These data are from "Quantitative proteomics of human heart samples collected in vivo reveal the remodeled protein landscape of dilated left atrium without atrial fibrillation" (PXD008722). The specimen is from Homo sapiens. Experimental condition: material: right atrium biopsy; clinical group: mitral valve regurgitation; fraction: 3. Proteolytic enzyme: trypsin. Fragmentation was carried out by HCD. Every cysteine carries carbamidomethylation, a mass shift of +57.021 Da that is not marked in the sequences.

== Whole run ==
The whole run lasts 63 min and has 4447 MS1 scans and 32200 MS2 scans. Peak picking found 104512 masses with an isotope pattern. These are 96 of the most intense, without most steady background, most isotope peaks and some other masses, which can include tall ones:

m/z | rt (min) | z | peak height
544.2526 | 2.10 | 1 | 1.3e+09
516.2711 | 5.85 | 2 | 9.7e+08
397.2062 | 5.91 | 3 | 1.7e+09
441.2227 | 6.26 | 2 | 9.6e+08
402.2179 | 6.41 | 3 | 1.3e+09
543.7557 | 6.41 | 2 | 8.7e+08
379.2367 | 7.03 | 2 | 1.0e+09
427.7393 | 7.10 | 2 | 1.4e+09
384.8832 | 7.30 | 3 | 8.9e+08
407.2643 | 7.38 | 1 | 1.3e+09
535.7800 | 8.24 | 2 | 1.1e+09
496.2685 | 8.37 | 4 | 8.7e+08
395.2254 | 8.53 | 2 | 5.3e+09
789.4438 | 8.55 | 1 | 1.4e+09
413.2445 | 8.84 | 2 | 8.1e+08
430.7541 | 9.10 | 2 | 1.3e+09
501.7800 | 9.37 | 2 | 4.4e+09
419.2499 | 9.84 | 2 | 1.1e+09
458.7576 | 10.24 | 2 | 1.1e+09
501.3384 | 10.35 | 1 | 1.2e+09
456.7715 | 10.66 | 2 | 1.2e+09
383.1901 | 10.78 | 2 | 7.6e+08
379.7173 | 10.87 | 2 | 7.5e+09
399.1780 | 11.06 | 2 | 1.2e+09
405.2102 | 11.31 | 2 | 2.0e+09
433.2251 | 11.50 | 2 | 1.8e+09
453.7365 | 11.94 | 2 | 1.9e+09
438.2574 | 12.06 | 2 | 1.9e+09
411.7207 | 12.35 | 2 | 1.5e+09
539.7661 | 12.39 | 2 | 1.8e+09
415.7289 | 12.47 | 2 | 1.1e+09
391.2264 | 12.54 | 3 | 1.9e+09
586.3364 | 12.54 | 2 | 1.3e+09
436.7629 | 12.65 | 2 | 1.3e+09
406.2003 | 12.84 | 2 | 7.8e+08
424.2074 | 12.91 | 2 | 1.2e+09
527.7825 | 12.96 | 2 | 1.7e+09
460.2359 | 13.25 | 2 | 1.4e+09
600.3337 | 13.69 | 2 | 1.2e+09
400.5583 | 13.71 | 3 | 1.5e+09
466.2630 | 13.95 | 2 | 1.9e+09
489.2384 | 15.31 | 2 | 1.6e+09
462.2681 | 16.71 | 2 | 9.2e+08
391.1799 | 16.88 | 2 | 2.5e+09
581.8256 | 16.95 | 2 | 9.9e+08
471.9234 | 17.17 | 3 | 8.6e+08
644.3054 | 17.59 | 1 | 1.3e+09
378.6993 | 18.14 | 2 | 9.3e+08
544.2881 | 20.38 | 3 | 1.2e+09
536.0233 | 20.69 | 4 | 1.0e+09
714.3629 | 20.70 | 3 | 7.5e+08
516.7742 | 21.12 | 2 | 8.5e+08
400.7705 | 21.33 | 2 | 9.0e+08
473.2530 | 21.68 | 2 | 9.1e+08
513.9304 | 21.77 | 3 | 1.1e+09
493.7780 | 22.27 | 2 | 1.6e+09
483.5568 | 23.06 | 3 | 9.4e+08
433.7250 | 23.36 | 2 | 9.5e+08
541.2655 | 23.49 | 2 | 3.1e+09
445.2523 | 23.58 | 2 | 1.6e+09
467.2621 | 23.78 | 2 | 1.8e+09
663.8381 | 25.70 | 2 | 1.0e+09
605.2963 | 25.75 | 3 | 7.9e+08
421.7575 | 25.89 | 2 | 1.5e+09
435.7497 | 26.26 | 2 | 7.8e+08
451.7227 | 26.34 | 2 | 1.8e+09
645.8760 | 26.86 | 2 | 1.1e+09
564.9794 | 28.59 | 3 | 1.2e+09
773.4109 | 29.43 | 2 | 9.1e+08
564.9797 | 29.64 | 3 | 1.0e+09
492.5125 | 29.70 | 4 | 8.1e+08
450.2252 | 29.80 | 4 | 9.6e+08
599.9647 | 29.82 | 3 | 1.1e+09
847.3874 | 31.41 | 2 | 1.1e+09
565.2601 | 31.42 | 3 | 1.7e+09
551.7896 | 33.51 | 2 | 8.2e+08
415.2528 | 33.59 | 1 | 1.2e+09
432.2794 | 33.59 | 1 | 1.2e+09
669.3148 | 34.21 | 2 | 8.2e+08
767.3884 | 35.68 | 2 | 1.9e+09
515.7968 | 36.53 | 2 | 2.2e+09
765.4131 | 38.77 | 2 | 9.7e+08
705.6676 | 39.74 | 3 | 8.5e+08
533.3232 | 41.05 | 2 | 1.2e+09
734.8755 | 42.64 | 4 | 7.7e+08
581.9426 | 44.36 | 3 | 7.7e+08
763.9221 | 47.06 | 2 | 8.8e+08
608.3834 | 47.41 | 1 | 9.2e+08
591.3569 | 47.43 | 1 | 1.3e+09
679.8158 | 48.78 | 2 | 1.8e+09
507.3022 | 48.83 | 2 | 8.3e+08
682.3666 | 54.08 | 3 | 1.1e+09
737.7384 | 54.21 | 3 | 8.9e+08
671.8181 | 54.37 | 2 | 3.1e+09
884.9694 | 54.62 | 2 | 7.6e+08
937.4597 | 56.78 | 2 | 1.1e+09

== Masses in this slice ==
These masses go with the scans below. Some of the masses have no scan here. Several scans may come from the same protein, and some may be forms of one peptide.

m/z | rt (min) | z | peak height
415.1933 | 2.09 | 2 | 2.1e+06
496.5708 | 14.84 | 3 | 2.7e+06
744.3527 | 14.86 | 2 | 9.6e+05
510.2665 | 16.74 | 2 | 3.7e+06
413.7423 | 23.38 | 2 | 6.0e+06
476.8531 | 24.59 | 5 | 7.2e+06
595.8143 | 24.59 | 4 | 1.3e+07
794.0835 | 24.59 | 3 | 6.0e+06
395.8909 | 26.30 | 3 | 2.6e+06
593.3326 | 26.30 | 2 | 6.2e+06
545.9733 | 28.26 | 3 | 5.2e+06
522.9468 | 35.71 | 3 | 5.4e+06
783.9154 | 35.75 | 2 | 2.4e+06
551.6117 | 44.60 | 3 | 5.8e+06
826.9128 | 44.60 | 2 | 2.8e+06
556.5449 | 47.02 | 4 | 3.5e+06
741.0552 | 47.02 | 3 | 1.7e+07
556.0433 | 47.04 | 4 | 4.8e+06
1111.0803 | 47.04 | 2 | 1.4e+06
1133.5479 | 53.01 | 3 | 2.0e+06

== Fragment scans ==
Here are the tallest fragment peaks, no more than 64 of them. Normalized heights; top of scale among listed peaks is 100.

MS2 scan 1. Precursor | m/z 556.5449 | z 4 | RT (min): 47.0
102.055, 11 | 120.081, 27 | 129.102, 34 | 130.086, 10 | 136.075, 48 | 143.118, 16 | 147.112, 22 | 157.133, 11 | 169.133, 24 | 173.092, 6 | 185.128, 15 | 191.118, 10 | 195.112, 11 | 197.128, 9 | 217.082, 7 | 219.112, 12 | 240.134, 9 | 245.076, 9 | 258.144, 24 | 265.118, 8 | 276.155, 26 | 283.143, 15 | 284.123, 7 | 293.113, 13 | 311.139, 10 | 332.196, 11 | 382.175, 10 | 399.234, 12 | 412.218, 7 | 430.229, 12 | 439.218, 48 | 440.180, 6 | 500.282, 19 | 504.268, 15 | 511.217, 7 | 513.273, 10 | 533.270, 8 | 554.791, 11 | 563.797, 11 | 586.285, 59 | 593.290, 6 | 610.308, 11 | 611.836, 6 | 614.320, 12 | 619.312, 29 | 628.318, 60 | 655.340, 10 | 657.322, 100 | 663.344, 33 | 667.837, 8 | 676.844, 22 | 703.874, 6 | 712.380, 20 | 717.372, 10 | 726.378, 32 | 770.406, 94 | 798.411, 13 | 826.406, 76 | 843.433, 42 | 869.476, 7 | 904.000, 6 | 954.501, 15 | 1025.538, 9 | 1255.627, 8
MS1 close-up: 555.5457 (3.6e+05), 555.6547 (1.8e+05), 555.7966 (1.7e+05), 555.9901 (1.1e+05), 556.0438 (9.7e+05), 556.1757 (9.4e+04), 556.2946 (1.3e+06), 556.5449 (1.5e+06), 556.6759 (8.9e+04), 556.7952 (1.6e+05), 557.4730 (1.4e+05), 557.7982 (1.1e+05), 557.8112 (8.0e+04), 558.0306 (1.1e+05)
Peak annotations: imm. E = 102.055, imm. F = 120.081, y1-H2O = 129.102, y1-NH3 = 130.086, imm. Y = 136.075, y1 = 147.112, internal-IA-CO = 157.133, internal-PV-CO = 169.133, internal-AT = 173.092, internal-IA = 185.128, b3-H2O++ = 191.118, internal-PV = 197.128, internal-AF = 219.112, y2-H2O = 258.144, internal-TY = 265.118, y2 = 276.155, internal-FY-CO = 283.143, internal-YE = 293.113, internal-FY = 311.139, internal-IAF = 332.196, internal-AFY = 382.175, b3 = 399.234, internal-KATE = 430.229, y3 = 439.218, internal-FYE = 440.180, b4 = 500.282, b8-H2O++ = 504.268, internal-AFYE = 511.217, b8++ = 513.273, b9-H2O++ = 554.791, b9++ = 563.797, y4 = 586.285, b10-H2O++ = 619.312, b10++ = 628.318, y5 = 657.322, b5 = 663.344, b11-H2O++ = 667.837, b11++ = 676.844, b12-H2O++ = 717.372, b12++ = 726.378, y6 = 770.406, a6 = 798.411, b6 = 826.406, y7 = 869.476, b7 = 954.501, b8 = 1025.538, b10 = 1255.627
Rank 1: RLETYYKATEPVIAFYEK isolated at M+2 (confidence 99%)
Source protein: Adenylate kinase isoenzyme 1 (AK1, P00568)

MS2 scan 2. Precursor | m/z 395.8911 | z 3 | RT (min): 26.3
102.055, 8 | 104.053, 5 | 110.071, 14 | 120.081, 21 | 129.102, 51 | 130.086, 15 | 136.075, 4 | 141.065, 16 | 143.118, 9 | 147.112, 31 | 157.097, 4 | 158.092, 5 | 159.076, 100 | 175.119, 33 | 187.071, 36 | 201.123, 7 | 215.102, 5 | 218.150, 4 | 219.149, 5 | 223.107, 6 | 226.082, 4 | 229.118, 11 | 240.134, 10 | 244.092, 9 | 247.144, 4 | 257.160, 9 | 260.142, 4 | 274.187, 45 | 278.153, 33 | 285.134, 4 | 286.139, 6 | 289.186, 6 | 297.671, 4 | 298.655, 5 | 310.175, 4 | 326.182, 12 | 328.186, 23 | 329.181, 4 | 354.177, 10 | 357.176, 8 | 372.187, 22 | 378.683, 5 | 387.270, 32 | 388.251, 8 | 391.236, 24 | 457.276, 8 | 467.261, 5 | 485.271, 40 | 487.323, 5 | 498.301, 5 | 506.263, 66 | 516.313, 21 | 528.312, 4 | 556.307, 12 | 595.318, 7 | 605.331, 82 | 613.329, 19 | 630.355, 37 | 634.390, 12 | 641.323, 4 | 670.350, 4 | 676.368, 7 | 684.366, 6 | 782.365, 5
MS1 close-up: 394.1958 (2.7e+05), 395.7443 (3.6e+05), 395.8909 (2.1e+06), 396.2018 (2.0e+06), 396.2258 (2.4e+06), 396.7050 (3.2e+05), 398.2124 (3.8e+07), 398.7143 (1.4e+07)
Peak annotations: imm. E = 102.055, b3-H2O++ = 120.081, y1-NH3 = 158.092, y1 = 175.119, b3-NH3 = 240.134, internal-AGD = 244.092, b3 = 257.160, y2 = 274.187, internal-GDL = 286.139, b4-H2O = 354.177, internal-NEL = 357.176, b4 = 372.187, y3 = 387.270, a5 = 457.276, b5-H2O = 467.261, b5 = 485.271, y4-H2O = 498.301, y4 = 516.313, a6 = 528.312, b6 = 556.307, y5-NH3 = 613.329, y5 = 630.355, b7 = 670.350, y6-NH3 = 684.366, b8-NH3 = 782.365
Rank 1: KAGDLANELVR (confidence 99%)
Source protein: Tensin-3 (TNS3, Q68CZ2)

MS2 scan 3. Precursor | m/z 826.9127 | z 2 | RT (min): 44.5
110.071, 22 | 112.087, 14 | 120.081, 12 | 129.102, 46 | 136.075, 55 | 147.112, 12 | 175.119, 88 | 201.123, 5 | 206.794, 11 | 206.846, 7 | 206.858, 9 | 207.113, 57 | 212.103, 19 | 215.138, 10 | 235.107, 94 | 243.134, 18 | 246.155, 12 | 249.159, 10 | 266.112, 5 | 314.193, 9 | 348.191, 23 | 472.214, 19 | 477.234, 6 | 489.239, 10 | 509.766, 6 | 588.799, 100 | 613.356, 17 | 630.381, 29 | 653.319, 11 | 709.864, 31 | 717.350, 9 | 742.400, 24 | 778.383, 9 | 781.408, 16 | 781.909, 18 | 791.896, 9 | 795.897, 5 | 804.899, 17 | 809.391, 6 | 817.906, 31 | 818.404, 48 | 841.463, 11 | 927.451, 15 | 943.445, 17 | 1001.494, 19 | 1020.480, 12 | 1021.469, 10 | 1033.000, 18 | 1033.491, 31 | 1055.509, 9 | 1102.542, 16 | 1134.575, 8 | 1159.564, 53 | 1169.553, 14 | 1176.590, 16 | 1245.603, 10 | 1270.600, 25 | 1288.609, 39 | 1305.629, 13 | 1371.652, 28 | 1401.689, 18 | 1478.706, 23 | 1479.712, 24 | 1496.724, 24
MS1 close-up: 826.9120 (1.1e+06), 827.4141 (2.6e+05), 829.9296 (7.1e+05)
Peak annotations: imm. R-NH3 = 112.087, imm. Y = 136.075, y1 = 175.119, a2 = 207.113, internal-LE-CO = 215.138, b2 = 235.107, internal-LE = 243.134, y2-NH3 = 314.193, b3 = 348.191, b4 = 477.234, y7++ = 509.766, y9++ = 588.799, y4-NH3 = 613.356, y4 = 630.381, y10++ = 653.319, y11++ = 709.864, y5-NH3 = 742.400, prec-H2O++ = 817.906, prec-NH3++ = 818.404, y6-NH3 = 841.463, y7-NH3 = 1001.494, y8-NH3 = 1102.542, y9-NH3 = 1159.564, y9 = 1176.590, y10-NH3 = 1288.609, y10 = 1305.629, y11-NH3 = 1401.689, b12 = 1478.706, b12 M+1 = 1479.712
Rank 1: AYLEGTCVEWLRR (confidence 99%)
Source protein: HLA class I histocompatibility antigen, C alpha chain (HLA-C, P10321)

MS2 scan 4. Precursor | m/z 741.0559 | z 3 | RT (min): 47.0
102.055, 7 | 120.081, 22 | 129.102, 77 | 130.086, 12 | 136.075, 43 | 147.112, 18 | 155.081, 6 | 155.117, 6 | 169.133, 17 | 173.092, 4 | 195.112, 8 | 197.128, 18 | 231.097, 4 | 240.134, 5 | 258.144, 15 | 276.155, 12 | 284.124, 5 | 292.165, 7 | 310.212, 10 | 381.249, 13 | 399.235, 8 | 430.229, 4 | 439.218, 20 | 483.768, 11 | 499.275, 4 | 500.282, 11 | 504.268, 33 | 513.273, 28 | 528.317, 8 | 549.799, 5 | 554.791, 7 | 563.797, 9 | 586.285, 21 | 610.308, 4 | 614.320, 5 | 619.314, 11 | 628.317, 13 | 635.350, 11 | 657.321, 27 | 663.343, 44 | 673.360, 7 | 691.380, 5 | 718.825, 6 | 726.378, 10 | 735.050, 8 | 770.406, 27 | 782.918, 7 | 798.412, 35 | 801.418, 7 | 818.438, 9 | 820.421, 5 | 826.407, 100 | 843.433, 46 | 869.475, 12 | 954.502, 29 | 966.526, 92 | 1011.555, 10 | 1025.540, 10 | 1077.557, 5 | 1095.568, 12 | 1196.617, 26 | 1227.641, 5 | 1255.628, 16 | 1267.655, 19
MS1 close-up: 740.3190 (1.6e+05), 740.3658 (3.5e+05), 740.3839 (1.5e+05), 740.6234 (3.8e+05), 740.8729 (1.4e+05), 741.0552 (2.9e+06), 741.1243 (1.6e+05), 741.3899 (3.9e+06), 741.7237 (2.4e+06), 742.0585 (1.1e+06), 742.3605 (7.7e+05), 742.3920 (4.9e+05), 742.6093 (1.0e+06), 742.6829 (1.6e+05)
Peak annotations: imm. E = 102.055, imm. F = 120.081, y1-H2O = 129.102, y1-NH3 = 130.086, imm. Y = 136.075, y1 = 147.112, internal-AT-H2O = 155.081, internal-PV-CO = 169.133, internal-AT = 173.092, internal-PV = 197.128, internal-ET = 231.097, y2-H2O = 258.144, y2 = 276.155, internal-YK = 292.165, internal-PVI = 310.212, internal-PVIA = 381.249, b3 = 399.235, internal-KATE = 430.229, y3 = 439.218, y8++ = 483.768, b4 = 500.282, b8-H2O++ = 504.268, b8++ = 513.273, internal-PVIAF = 528.317, b9-H2O++ = 554.791, b9++ = 563.797, y4 = 586.285, b10-H2O++ = 619.314, b10++ = 628.317, a5 = 635.350, y5 = 657.321, b5 = 663.343, internal-PVIAFY = 691.380, b12++ = 726.378, prec-H2O+++ = 735.050, y6 = 770.406, b13++ = 782.918, a6 = 798.412, b14++ = 818.438, b6 = 826.407, y7 = 869.475, b7 = 954.502, y8 = 966.526, b8 = 1025.540, y9-H2O = 1077.557, y9 = 1095.568, y10 = 1196.617, a10 = 1227.641, b10 = 1255.628, y11 = 1267.655
Rank 1: RLETYYKATEPVIAFYEK (confidence 99%)
Source protein: Adenylate kinase isoenzyme 1 (AK1, P00568)

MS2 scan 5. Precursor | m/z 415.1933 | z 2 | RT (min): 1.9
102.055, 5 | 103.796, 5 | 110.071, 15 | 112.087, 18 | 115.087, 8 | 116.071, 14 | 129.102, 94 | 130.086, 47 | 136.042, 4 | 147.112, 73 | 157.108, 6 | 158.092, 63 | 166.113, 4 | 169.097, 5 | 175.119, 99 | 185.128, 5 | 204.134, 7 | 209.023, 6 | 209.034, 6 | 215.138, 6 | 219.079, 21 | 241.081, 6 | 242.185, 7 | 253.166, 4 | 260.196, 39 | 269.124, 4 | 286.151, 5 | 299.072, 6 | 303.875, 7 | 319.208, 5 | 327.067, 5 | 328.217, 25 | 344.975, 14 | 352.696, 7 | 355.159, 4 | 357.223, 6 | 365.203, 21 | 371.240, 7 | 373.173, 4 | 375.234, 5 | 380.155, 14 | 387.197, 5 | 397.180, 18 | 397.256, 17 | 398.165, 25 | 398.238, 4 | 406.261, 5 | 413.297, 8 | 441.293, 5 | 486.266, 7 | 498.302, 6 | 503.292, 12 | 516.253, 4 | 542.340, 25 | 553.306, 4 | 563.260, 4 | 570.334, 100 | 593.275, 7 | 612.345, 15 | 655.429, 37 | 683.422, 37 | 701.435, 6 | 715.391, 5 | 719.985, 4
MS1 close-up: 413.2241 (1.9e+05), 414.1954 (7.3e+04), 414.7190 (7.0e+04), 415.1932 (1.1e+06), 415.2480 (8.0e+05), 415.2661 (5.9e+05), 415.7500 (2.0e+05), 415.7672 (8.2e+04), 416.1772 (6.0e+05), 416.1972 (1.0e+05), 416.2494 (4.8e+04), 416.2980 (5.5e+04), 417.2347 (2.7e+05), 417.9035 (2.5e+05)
Peak annotations: no ion series assigned
Rank 1: no peptide assigned

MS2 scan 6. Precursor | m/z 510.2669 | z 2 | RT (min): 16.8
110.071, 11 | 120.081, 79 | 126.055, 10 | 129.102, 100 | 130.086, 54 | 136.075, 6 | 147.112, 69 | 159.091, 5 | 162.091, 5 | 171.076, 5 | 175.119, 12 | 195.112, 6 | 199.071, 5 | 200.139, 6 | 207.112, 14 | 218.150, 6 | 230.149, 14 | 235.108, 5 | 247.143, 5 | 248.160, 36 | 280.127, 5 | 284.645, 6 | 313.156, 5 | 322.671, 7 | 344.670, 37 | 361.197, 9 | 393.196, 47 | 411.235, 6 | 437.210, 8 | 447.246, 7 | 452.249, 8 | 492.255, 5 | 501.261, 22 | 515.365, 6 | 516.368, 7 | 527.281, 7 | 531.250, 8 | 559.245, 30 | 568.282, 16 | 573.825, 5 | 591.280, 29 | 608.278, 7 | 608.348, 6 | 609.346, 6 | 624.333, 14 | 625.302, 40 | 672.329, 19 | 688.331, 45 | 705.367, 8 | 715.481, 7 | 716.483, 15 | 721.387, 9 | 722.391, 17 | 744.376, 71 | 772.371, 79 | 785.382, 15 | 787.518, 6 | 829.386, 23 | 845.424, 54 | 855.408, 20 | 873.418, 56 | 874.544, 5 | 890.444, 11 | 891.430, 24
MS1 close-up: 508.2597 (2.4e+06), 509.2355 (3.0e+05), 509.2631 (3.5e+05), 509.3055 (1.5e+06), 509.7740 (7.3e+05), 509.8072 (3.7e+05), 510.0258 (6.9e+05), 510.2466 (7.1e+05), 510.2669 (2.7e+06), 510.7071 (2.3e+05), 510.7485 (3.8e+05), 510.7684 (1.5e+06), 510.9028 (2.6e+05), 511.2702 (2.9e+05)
Peak annotations: imm. F = 120.081, y1-H2O = 129.102, y1-NH3 = 130.086, y1 = 147.112, a2 = 171.076, b2 = 199.071, y2-H2O = 230.149, y2 = 248.160, b3-H2O = 280.127, b5++ = 284.645, b6++ = 313.156, internal-RGF = 361.197, y7++ = 411.235, b8++ = 437.210, y4 = 452.249, prec-H2O++ = 501.261, b5 = 568.282, b6-NH3 = 608.278, y5 = 608.348, b6 = 625.302, y6-NH3 = 705.367, y6 = 722.391, a7 = 744.376, b7 = 772.371, a8 = 845.424, b8-H2O = 855.408, b8 = 873.418
Rank 1: (pyro)-QSVNRGFTK (confidence 99%)
Source protein: ATP synthase mitochondrial F1 complex assembly factor 1 (ATPAF1, Q5TC12)

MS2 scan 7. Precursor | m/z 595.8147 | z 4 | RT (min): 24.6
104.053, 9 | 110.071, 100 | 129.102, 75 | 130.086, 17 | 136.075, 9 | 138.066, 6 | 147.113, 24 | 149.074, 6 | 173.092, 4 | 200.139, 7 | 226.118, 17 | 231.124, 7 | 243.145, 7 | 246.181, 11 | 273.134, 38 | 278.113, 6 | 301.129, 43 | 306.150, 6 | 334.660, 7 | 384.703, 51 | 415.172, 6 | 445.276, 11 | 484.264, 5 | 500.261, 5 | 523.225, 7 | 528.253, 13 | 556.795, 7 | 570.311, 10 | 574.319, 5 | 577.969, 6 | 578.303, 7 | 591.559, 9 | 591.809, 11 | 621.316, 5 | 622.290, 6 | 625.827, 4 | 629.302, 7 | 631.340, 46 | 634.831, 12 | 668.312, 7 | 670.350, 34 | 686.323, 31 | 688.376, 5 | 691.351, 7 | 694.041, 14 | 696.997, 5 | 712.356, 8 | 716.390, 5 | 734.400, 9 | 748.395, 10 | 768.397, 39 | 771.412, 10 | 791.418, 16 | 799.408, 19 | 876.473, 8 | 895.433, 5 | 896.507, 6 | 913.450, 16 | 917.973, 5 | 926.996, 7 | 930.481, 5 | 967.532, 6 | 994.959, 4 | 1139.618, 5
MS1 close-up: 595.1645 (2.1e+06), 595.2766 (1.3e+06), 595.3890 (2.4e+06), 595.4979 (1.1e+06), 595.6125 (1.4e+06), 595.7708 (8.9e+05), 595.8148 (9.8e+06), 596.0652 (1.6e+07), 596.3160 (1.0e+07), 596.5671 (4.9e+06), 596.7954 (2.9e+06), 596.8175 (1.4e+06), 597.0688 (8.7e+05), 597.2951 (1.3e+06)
Peak annotations: imm. H = 110.071, y1-H2O = 129.102, y1-NH3 = 130.086, imm. Y = 136.075, y1 = 147.113, internal-TA = 173.092, internal-KA = 200.139, internal-NK = 243.145, y2 = 246.181, a2 = 273.134, internal-YGG = 278.113, b2 = 301.129, b6-H2O++ = 306.150, b7-H2O++ = 334.660, y7++ = 384.703, b4 = 415.172, y4 = 445.276, y9++ = 484.264, a5 = 500.261, b5 = 528.253, b11++ = 556.795, y11++ = 570.311, y5 = 574.319, prec-NH3++++ = 591.559, prec-NH3++++ M+1 = 591.809, b12++ = 621.316, y12-H2O++ = 625.827, b6 = 629.302, y6 = 631.340, y12++ = 634.831, b7-H2O = 668.312, y13++ = 670.350, b7 = 686.323, y21+++ = 694.041, b21+++ = 712.356, y14++ = 734.400, y22+++ = 748.395, y7 = 768.397, a8 = 771.412, y15++ = 791.418, b8 = 799.408, y17++ = 876.473, b9-H2O = 895.433, b9 = 913.450, y18++ = 926.996, y9 = 967.532, y11 = 1139.618
Rank 1: HYGGLTGLNKAETAAKHGEAQVK (confidence 99%)
Source protein: Phosphoglycerate mutase 1 (PGAM1, P18669) (or a close relative)

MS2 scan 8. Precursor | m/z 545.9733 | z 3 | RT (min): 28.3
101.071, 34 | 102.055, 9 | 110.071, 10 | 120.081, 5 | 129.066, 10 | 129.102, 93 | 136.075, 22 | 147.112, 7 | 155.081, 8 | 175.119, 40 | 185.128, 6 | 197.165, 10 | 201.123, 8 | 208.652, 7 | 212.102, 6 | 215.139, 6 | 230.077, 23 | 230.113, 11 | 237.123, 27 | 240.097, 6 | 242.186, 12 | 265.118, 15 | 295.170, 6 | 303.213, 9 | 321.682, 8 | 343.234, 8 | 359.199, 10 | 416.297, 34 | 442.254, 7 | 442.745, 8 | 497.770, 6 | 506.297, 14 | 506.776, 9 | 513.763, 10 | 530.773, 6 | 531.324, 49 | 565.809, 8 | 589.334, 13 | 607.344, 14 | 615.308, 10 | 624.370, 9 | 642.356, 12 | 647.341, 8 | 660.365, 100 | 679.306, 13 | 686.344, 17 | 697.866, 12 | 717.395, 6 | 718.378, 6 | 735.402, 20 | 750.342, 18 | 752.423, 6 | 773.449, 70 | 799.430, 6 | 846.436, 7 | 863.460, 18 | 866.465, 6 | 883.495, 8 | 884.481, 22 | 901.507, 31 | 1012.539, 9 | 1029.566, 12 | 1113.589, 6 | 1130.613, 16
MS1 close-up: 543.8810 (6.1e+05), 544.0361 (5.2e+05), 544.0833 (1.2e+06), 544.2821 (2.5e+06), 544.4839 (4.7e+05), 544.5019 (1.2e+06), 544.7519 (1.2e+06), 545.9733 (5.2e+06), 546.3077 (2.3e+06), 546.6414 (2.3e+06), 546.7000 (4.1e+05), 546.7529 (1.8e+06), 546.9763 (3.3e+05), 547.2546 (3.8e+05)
Peak annotations: imm. E = 102.055, y1-H2O = 129.102, imm. Y = 136.075, y1 = 147.112, b2 = 215.139, y2-H2O = 242.186, y5-H2O++ = 321.682, b4 = 506.297, y4 = 531.324, y10++ = 565.809, y5-H2O = 642.356, y5 = 660.365, y10-NH3 = 1113.589, y10 = 1130.613
Rank 1: TIYKLNGVSERDLK (confidence 60%); or TIYKLNGVSEDRLK (confidence 25%)
The peaks leave doubt about the order of one residue pair.
Source protein: Secreted frizzled-related protein 2 (SFRP2, Q96HF1), if the peptide is right

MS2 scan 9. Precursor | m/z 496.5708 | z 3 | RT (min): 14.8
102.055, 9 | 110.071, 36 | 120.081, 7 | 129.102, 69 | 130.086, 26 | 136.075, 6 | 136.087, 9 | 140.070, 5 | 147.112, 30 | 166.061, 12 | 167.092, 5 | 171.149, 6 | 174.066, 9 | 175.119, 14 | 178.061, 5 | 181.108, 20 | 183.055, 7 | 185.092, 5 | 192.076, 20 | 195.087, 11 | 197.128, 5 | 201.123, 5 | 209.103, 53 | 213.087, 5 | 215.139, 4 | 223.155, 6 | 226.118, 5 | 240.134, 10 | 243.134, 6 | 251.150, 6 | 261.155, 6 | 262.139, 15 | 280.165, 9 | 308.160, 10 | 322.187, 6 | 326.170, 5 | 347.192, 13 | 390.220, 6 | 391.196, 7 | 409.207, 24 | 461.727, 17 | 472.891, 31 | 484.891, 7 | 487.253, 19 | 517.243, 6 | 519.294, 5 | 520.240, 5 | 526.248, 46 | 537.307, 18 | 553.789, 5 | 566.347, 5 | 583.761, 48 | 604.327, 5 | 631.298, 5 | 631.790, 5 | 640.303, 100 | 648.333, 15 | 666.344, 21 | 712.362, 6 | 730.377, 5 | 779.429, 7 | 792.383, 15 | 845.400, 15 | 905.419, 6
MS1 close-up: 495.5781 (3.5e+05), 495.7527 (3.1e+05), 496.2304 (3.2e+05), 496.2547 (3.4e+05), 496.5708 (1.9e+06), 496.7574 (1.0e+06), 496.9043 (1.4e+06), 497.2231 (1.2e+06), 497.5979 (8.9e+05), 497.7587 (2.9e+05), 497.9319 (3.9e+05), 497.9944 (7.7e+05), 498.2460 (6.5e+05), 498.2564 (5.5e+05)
Peak annotations: imm. E = 102.055, imm. H = 110.071, imm. F = 120.081, y1 = 175.119, a2 = 181.108, b2 = 209.103, internal-HL-CO = 223.155, internal-HL = 251.150, b3 = 322.187, y5++ = 347.192, y8++ = 461.727, y12+++ = 472.891, y9-H2O++ = 517.243, y9++ = 526.248, y10++ = 583.761, y11-H2O++ = 631.298, y11-NH3++ = 631.790, y11++ = 640.303, y8-NH3 = 905.419
Rank 1: AHLDEGGDRFTNR (confidence 99%)
Source protein: Integrin alpha-11 (ITGA11, Q9UKX5)

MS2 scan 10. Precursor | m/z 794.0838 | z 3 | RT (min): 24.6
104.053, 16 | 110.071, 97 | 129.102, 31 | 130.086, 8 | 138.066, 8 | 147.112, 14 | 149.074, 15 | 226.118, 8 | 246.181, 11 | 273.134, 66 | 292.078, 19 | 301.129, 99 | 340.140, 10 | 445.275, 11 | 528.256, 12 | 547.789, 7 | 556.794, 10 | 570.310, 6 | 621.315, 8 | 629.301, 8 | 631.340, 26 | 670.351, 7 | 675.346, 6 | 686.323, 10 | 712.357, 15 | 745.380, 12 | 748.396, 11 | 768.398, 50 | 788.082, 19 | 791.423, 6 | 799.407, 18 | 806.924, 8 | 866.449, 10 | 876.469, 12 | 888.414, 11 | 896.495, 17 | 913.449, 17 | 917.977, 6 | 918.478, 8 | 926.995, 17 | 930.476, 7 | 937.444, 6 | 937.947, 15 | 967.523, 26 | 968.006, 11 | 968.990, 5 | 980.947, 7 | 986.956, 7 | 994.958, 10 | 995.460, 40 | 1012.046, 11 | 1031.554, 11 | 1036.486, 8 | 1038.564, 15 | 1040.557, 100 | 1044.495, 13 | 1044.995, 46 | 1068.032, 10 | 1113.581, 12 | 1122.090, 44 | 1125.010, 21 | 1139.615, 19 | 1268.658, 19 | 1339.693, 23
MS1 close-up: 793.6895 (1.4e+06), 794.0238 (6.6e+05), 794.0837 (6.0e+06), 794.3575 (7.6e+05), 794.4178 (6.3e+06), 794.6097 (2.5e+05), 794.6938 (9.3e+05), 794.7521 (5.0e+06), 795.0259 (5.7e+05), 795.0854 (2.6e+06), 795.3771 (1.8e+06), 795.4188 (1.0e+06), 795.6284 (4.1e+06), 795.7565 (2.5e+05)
The same neutral mass as scan 7, in a different charge state and at about the same time. Recurring here: scan 7's y9, y11, y11++, y13++, y15++, y17++, y18++ and y22+++.
Peak annotations: imm. H = 110.071, y1-H2O = 129.102, y1-NH3 = 130.086, y1 = 147.112, y2 = 246.181, a2 = 273.134, b2 = 301.129, b3-H2O = 340.140, y4 = 445.275, b5 = 528.256, b11-H2O++ = 547.789, b11++ = 556.794, y11++ = 570.310, b12++ = 621.315, b6 = 629.301, y6 = 631.340, y13++ = 670.351, b7 = 686.323, y22+++ = 748.396, y7 = 768.398, prec-H2O+++ = 788.082, y15++ = 791.423, b8 = 799.407, b16++ = 806.924, b17-H2O++ = 866.449, y17++ = 876.469, y8 = 896.495, b9 = 913.449, y18-NH3++ = 918.478, y18++ = 926.995, y9 = 967.523, y20++ = 1012.046, y21-H2O++ = 1031.554, y10 = 1038.564, y21++ = 1040.557, b21++ = 1068.032, y22-NH3++ = 1113.581, y22++ = 1122.090, y11 = 1139.615, y12 = 1268.658, y13 = 1339.693
Rank 1: HYGGLTGLNKAETAAKHGEAQVK (confidence 99%)
Source protein: Phosphoglycerate mutase 1 (PGAM1, P18669) (or a close relative)

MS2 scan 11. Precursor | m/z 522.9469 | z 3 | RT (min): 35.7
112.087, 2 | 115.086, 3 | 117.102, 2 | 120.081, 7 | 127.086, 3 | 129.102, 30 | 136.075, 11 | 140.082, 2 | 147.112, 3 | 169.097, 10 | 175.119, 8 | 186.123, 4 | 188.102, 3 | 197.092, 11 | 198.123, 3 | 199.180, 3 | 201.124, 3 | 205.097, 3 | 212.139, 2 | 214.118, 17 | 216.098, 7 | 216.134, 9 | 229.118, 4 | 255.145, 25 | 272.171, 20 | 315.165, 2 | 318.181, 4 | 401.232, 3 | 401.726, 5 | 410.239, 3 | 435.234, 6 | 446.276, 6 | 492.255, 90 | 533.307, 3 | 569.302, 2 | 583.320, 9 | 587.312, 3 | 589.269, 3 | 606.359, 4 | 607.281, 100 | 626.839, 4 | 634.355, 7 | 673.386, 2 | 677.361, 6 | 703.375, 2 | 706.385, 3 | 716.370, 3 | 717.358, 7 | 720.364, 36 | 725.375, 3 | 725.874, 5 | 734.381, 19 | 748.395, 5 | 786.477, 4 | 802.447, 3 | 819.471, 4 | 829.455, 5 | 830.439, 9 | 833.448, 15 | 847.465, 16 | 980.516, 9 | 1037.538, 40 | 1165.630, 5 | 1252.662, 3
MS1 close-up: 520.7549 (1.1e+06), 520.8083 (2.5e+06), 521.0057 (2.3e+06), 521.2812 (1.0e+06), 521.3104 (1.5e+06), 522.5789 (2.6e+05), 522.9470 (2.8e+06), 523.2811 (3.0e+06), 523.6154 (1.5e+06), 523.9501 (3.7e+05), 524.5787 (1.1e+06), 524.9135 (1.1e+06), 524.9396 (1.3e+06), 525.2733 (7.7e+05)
Peak annotations: imm. R-NH3 = 112.087, imm. F = 120.081, imm. Y = 136.075, y1 = 175.119, a2 = 186.123, internal-NT-CO = 188.102, b2-NH3 = 197.092, internal-SK-H2O = 198.123, internal-ID-CO = 201.124, internal-GF = 205.097, b2 = 214.118, internal-NT = 216.098, internal-SK = 216.134, internal-ID = 229.118, y2-NH3 = 255.145, y2 = 272.171, b3 = 315.165, internal-GFL = 318.181, y3 = 435.234, internal-KGFL = 446.276, y4 = 492.255, b6-H2O = 569.302, y10++ = 583.320, b6 = 587.312, y5-H2O = 589.269, y5 = 607.281, y11++ = 626.839, y12++ = 677.361, a7 = 706.385, b7-H2O = 716.370, b7-NH3 = 717.358, y6 = 720.364, y13-H2O++ = 725.375, y13-NH3++ = 725.874, b7 = 734.381, a8 = 819.471, b8-H2O = 829.455, b8-NH3 = 830.439, y7 = 833.448, b8 = 847.465, y8 = 980.516, y9 = 1037.538, y10 = 1165.630, y11 = 1252.662
Rank 1: VNTSKGFLIDGYPR (confidence 99%)
Source protein: Adenylate kinase isoenzyme 1 (AK1, P00568)

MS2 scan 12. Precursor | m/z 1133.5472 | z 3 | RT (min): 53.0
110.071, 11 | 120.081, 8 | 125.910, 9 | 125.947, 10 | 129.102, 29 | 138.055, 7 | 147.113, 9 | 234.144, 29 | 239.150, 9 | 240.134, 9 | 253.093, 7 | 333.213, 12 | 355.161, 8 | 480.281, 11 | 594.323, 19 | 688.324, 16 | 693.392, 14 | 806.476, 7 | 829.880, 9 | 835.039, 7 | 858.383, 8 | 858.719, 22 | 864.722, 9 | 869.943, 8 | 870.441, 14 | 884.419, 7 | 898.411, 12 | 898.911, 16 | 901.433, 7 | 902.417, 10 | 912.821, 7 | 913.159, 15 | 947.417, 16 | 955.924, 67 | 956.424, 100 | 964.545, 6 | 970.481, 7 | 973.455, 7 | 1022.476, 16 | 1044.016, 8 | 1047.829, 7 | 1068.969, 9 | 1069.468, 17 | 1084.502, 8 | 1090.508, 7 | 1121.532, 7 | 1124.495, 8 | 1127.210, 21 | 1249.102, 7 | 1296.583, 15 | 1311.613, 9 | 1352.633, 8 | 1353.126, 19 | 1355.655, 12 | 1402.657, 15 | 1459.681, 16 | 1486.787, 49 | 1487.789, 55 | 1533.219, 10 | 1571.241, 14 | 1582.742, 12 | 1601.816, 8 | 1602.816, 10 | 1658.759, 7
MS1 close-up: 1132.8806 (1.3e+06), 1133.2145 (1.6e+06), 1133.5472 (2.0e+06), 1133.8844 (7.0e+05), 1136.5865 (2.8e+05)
Peak annotations: imm. H = 110.071, b2-H2O++ = 120.081, y1-H2O = 129.102, y1 = 147.113, y2 = 234.144, b2-H2O = 239.150, b2-NH3 = 240.134, internal-HD = 253.093, y3 = 333.213, y4 = 480.281, y5 = 594.323, b7 = 688.324, y6 = 693.392, y7 = 806.476, b15++ = 829.880, y16++ = 870.441, b9-NH3 = 884.419, b16++ = 898.411, b16++ M+1 = 898.911, b9 = 901.433, b17-NH3++ = 947.417, b17++ = 955.924, b17++ M+1 = 956.424, y9 = 964.545, y18++ = 970.481, y19++ = 1044.016, y29+++ = 1047.829, b19++ = 1068.969, b19++ M+1 = 1069.468, y30+++ = 1090.508, b20-H2O++ = 1124.495, prec-H2O+++ = 1127.210, y22++ = 1249.102, b24++ = 1296.583, b12 = 1311.613, b25++ = 1353.126, y24++ = 1355.655, b26++ = 1402.657, b27++ = 1459.681, y14 = 1487.789, b28++ = 1533.219, y29++ = 1571.241, b29++ = 1582.742, y15 = 1602.816, b15 = 1658.759
Rank 1: KQGSATDNVCHLFAEHDPEQ(deam)PASAIVNFVSK isolated at M+1 (confidence 60%); or KQGSATDNVCHLFAEHDPEQPASAIVNFVSK isolated at M+2 (confidence 30%)
The extra dalton could be deamidation or an isotope peak.
Source protein: Tensin-3 (TNS3, Q68CZ2)

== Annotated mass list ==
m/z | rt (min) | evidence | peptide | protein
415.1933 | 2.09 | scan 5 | not assigned | -
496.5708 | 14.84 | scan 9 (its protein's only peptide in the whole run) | AHLDEGGDRFTNR | ITGA11 (rests on one peptide)
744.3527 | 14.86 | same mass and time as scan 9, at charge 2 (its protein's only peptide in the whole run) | AHLDEGGDRFTNR | ITGA11 (rests on one peptide)
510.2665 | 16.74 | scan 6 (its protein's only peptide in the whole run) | (pyro)-QSVNRGFTK | ATPAF1 (rests on one peptide)
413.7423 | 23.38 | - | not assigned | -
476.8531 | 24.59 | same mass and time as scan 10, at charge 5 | HYGGLTGLNKAETAAKHGEAQVK | PGAM1 (or a close relative)
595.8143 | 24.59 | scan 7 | HYGGLTGLNKAETAAKHGEAQVK | PGAM1 (or a close relative)
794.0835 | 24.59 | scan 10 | HYGGLTGLNKAETAAKHGEAQVK | PGAM1 (or a close relative)
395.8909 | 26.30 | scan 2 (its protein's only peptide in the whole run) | KAGDLANELVR | TNS3 (rests on one peptide)
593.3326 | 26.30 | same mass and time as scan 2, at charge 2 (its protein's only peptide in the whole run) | KAGDLANELVR | TNS3 (rests on one peptide)
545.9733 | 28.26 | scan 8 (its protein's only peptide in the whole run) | TIYKLNGVSERDLK (uncertain) | SFRP2, if the peptide is right (rests on one peptide)
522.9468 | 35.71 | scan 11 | VNTSKGFLIDGYPR | AK1
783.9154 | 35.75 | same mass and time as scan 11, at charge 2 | VNTSKGFLIDGYPR | AK1
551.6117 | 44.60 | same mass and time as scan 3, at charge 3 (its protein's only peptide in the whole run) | AYLEGTCVEWLRR | HLA-C (rests on one peptide)
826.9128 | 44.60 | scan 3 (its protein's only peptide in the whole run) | AYLEGTCVEWLRR | HLA-C (rests on one peptide)
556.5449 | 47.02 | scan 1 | RLETYYKATEPVIAFYEK isolated at M+2 | AK1
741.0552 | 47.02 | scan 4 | RLETYYKATEPVIAFYEK | AK1
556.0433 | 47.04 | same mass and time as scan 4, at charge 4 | RLETYYKATEPVIAFYEK | AK1
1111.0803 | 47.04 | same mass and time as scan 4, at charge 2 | RLETYYKATEPVIAFYEK | AK1
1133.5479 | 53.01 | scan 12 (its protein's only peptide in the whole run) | KQGSATDNVCHLFAEHDPEQ(deam)PASAIVNFVSK isolated at M+1 (uncertain) | TNS3 (rests on one peptide)

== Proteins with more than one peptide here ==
- Scans 1, 4 and 11: 2 peptides of Adenylate kinase isoenzyme 1 (AK1, P00568). These scans cover residues 84-97 and 149-166 of its 194 residues.
- Scans 2 and 12: 2 peptides of Tensin-3 (TNS3, Q68CZ2). These scans cover residues 1225-1235 and 1406-1436 of its 1445 residues.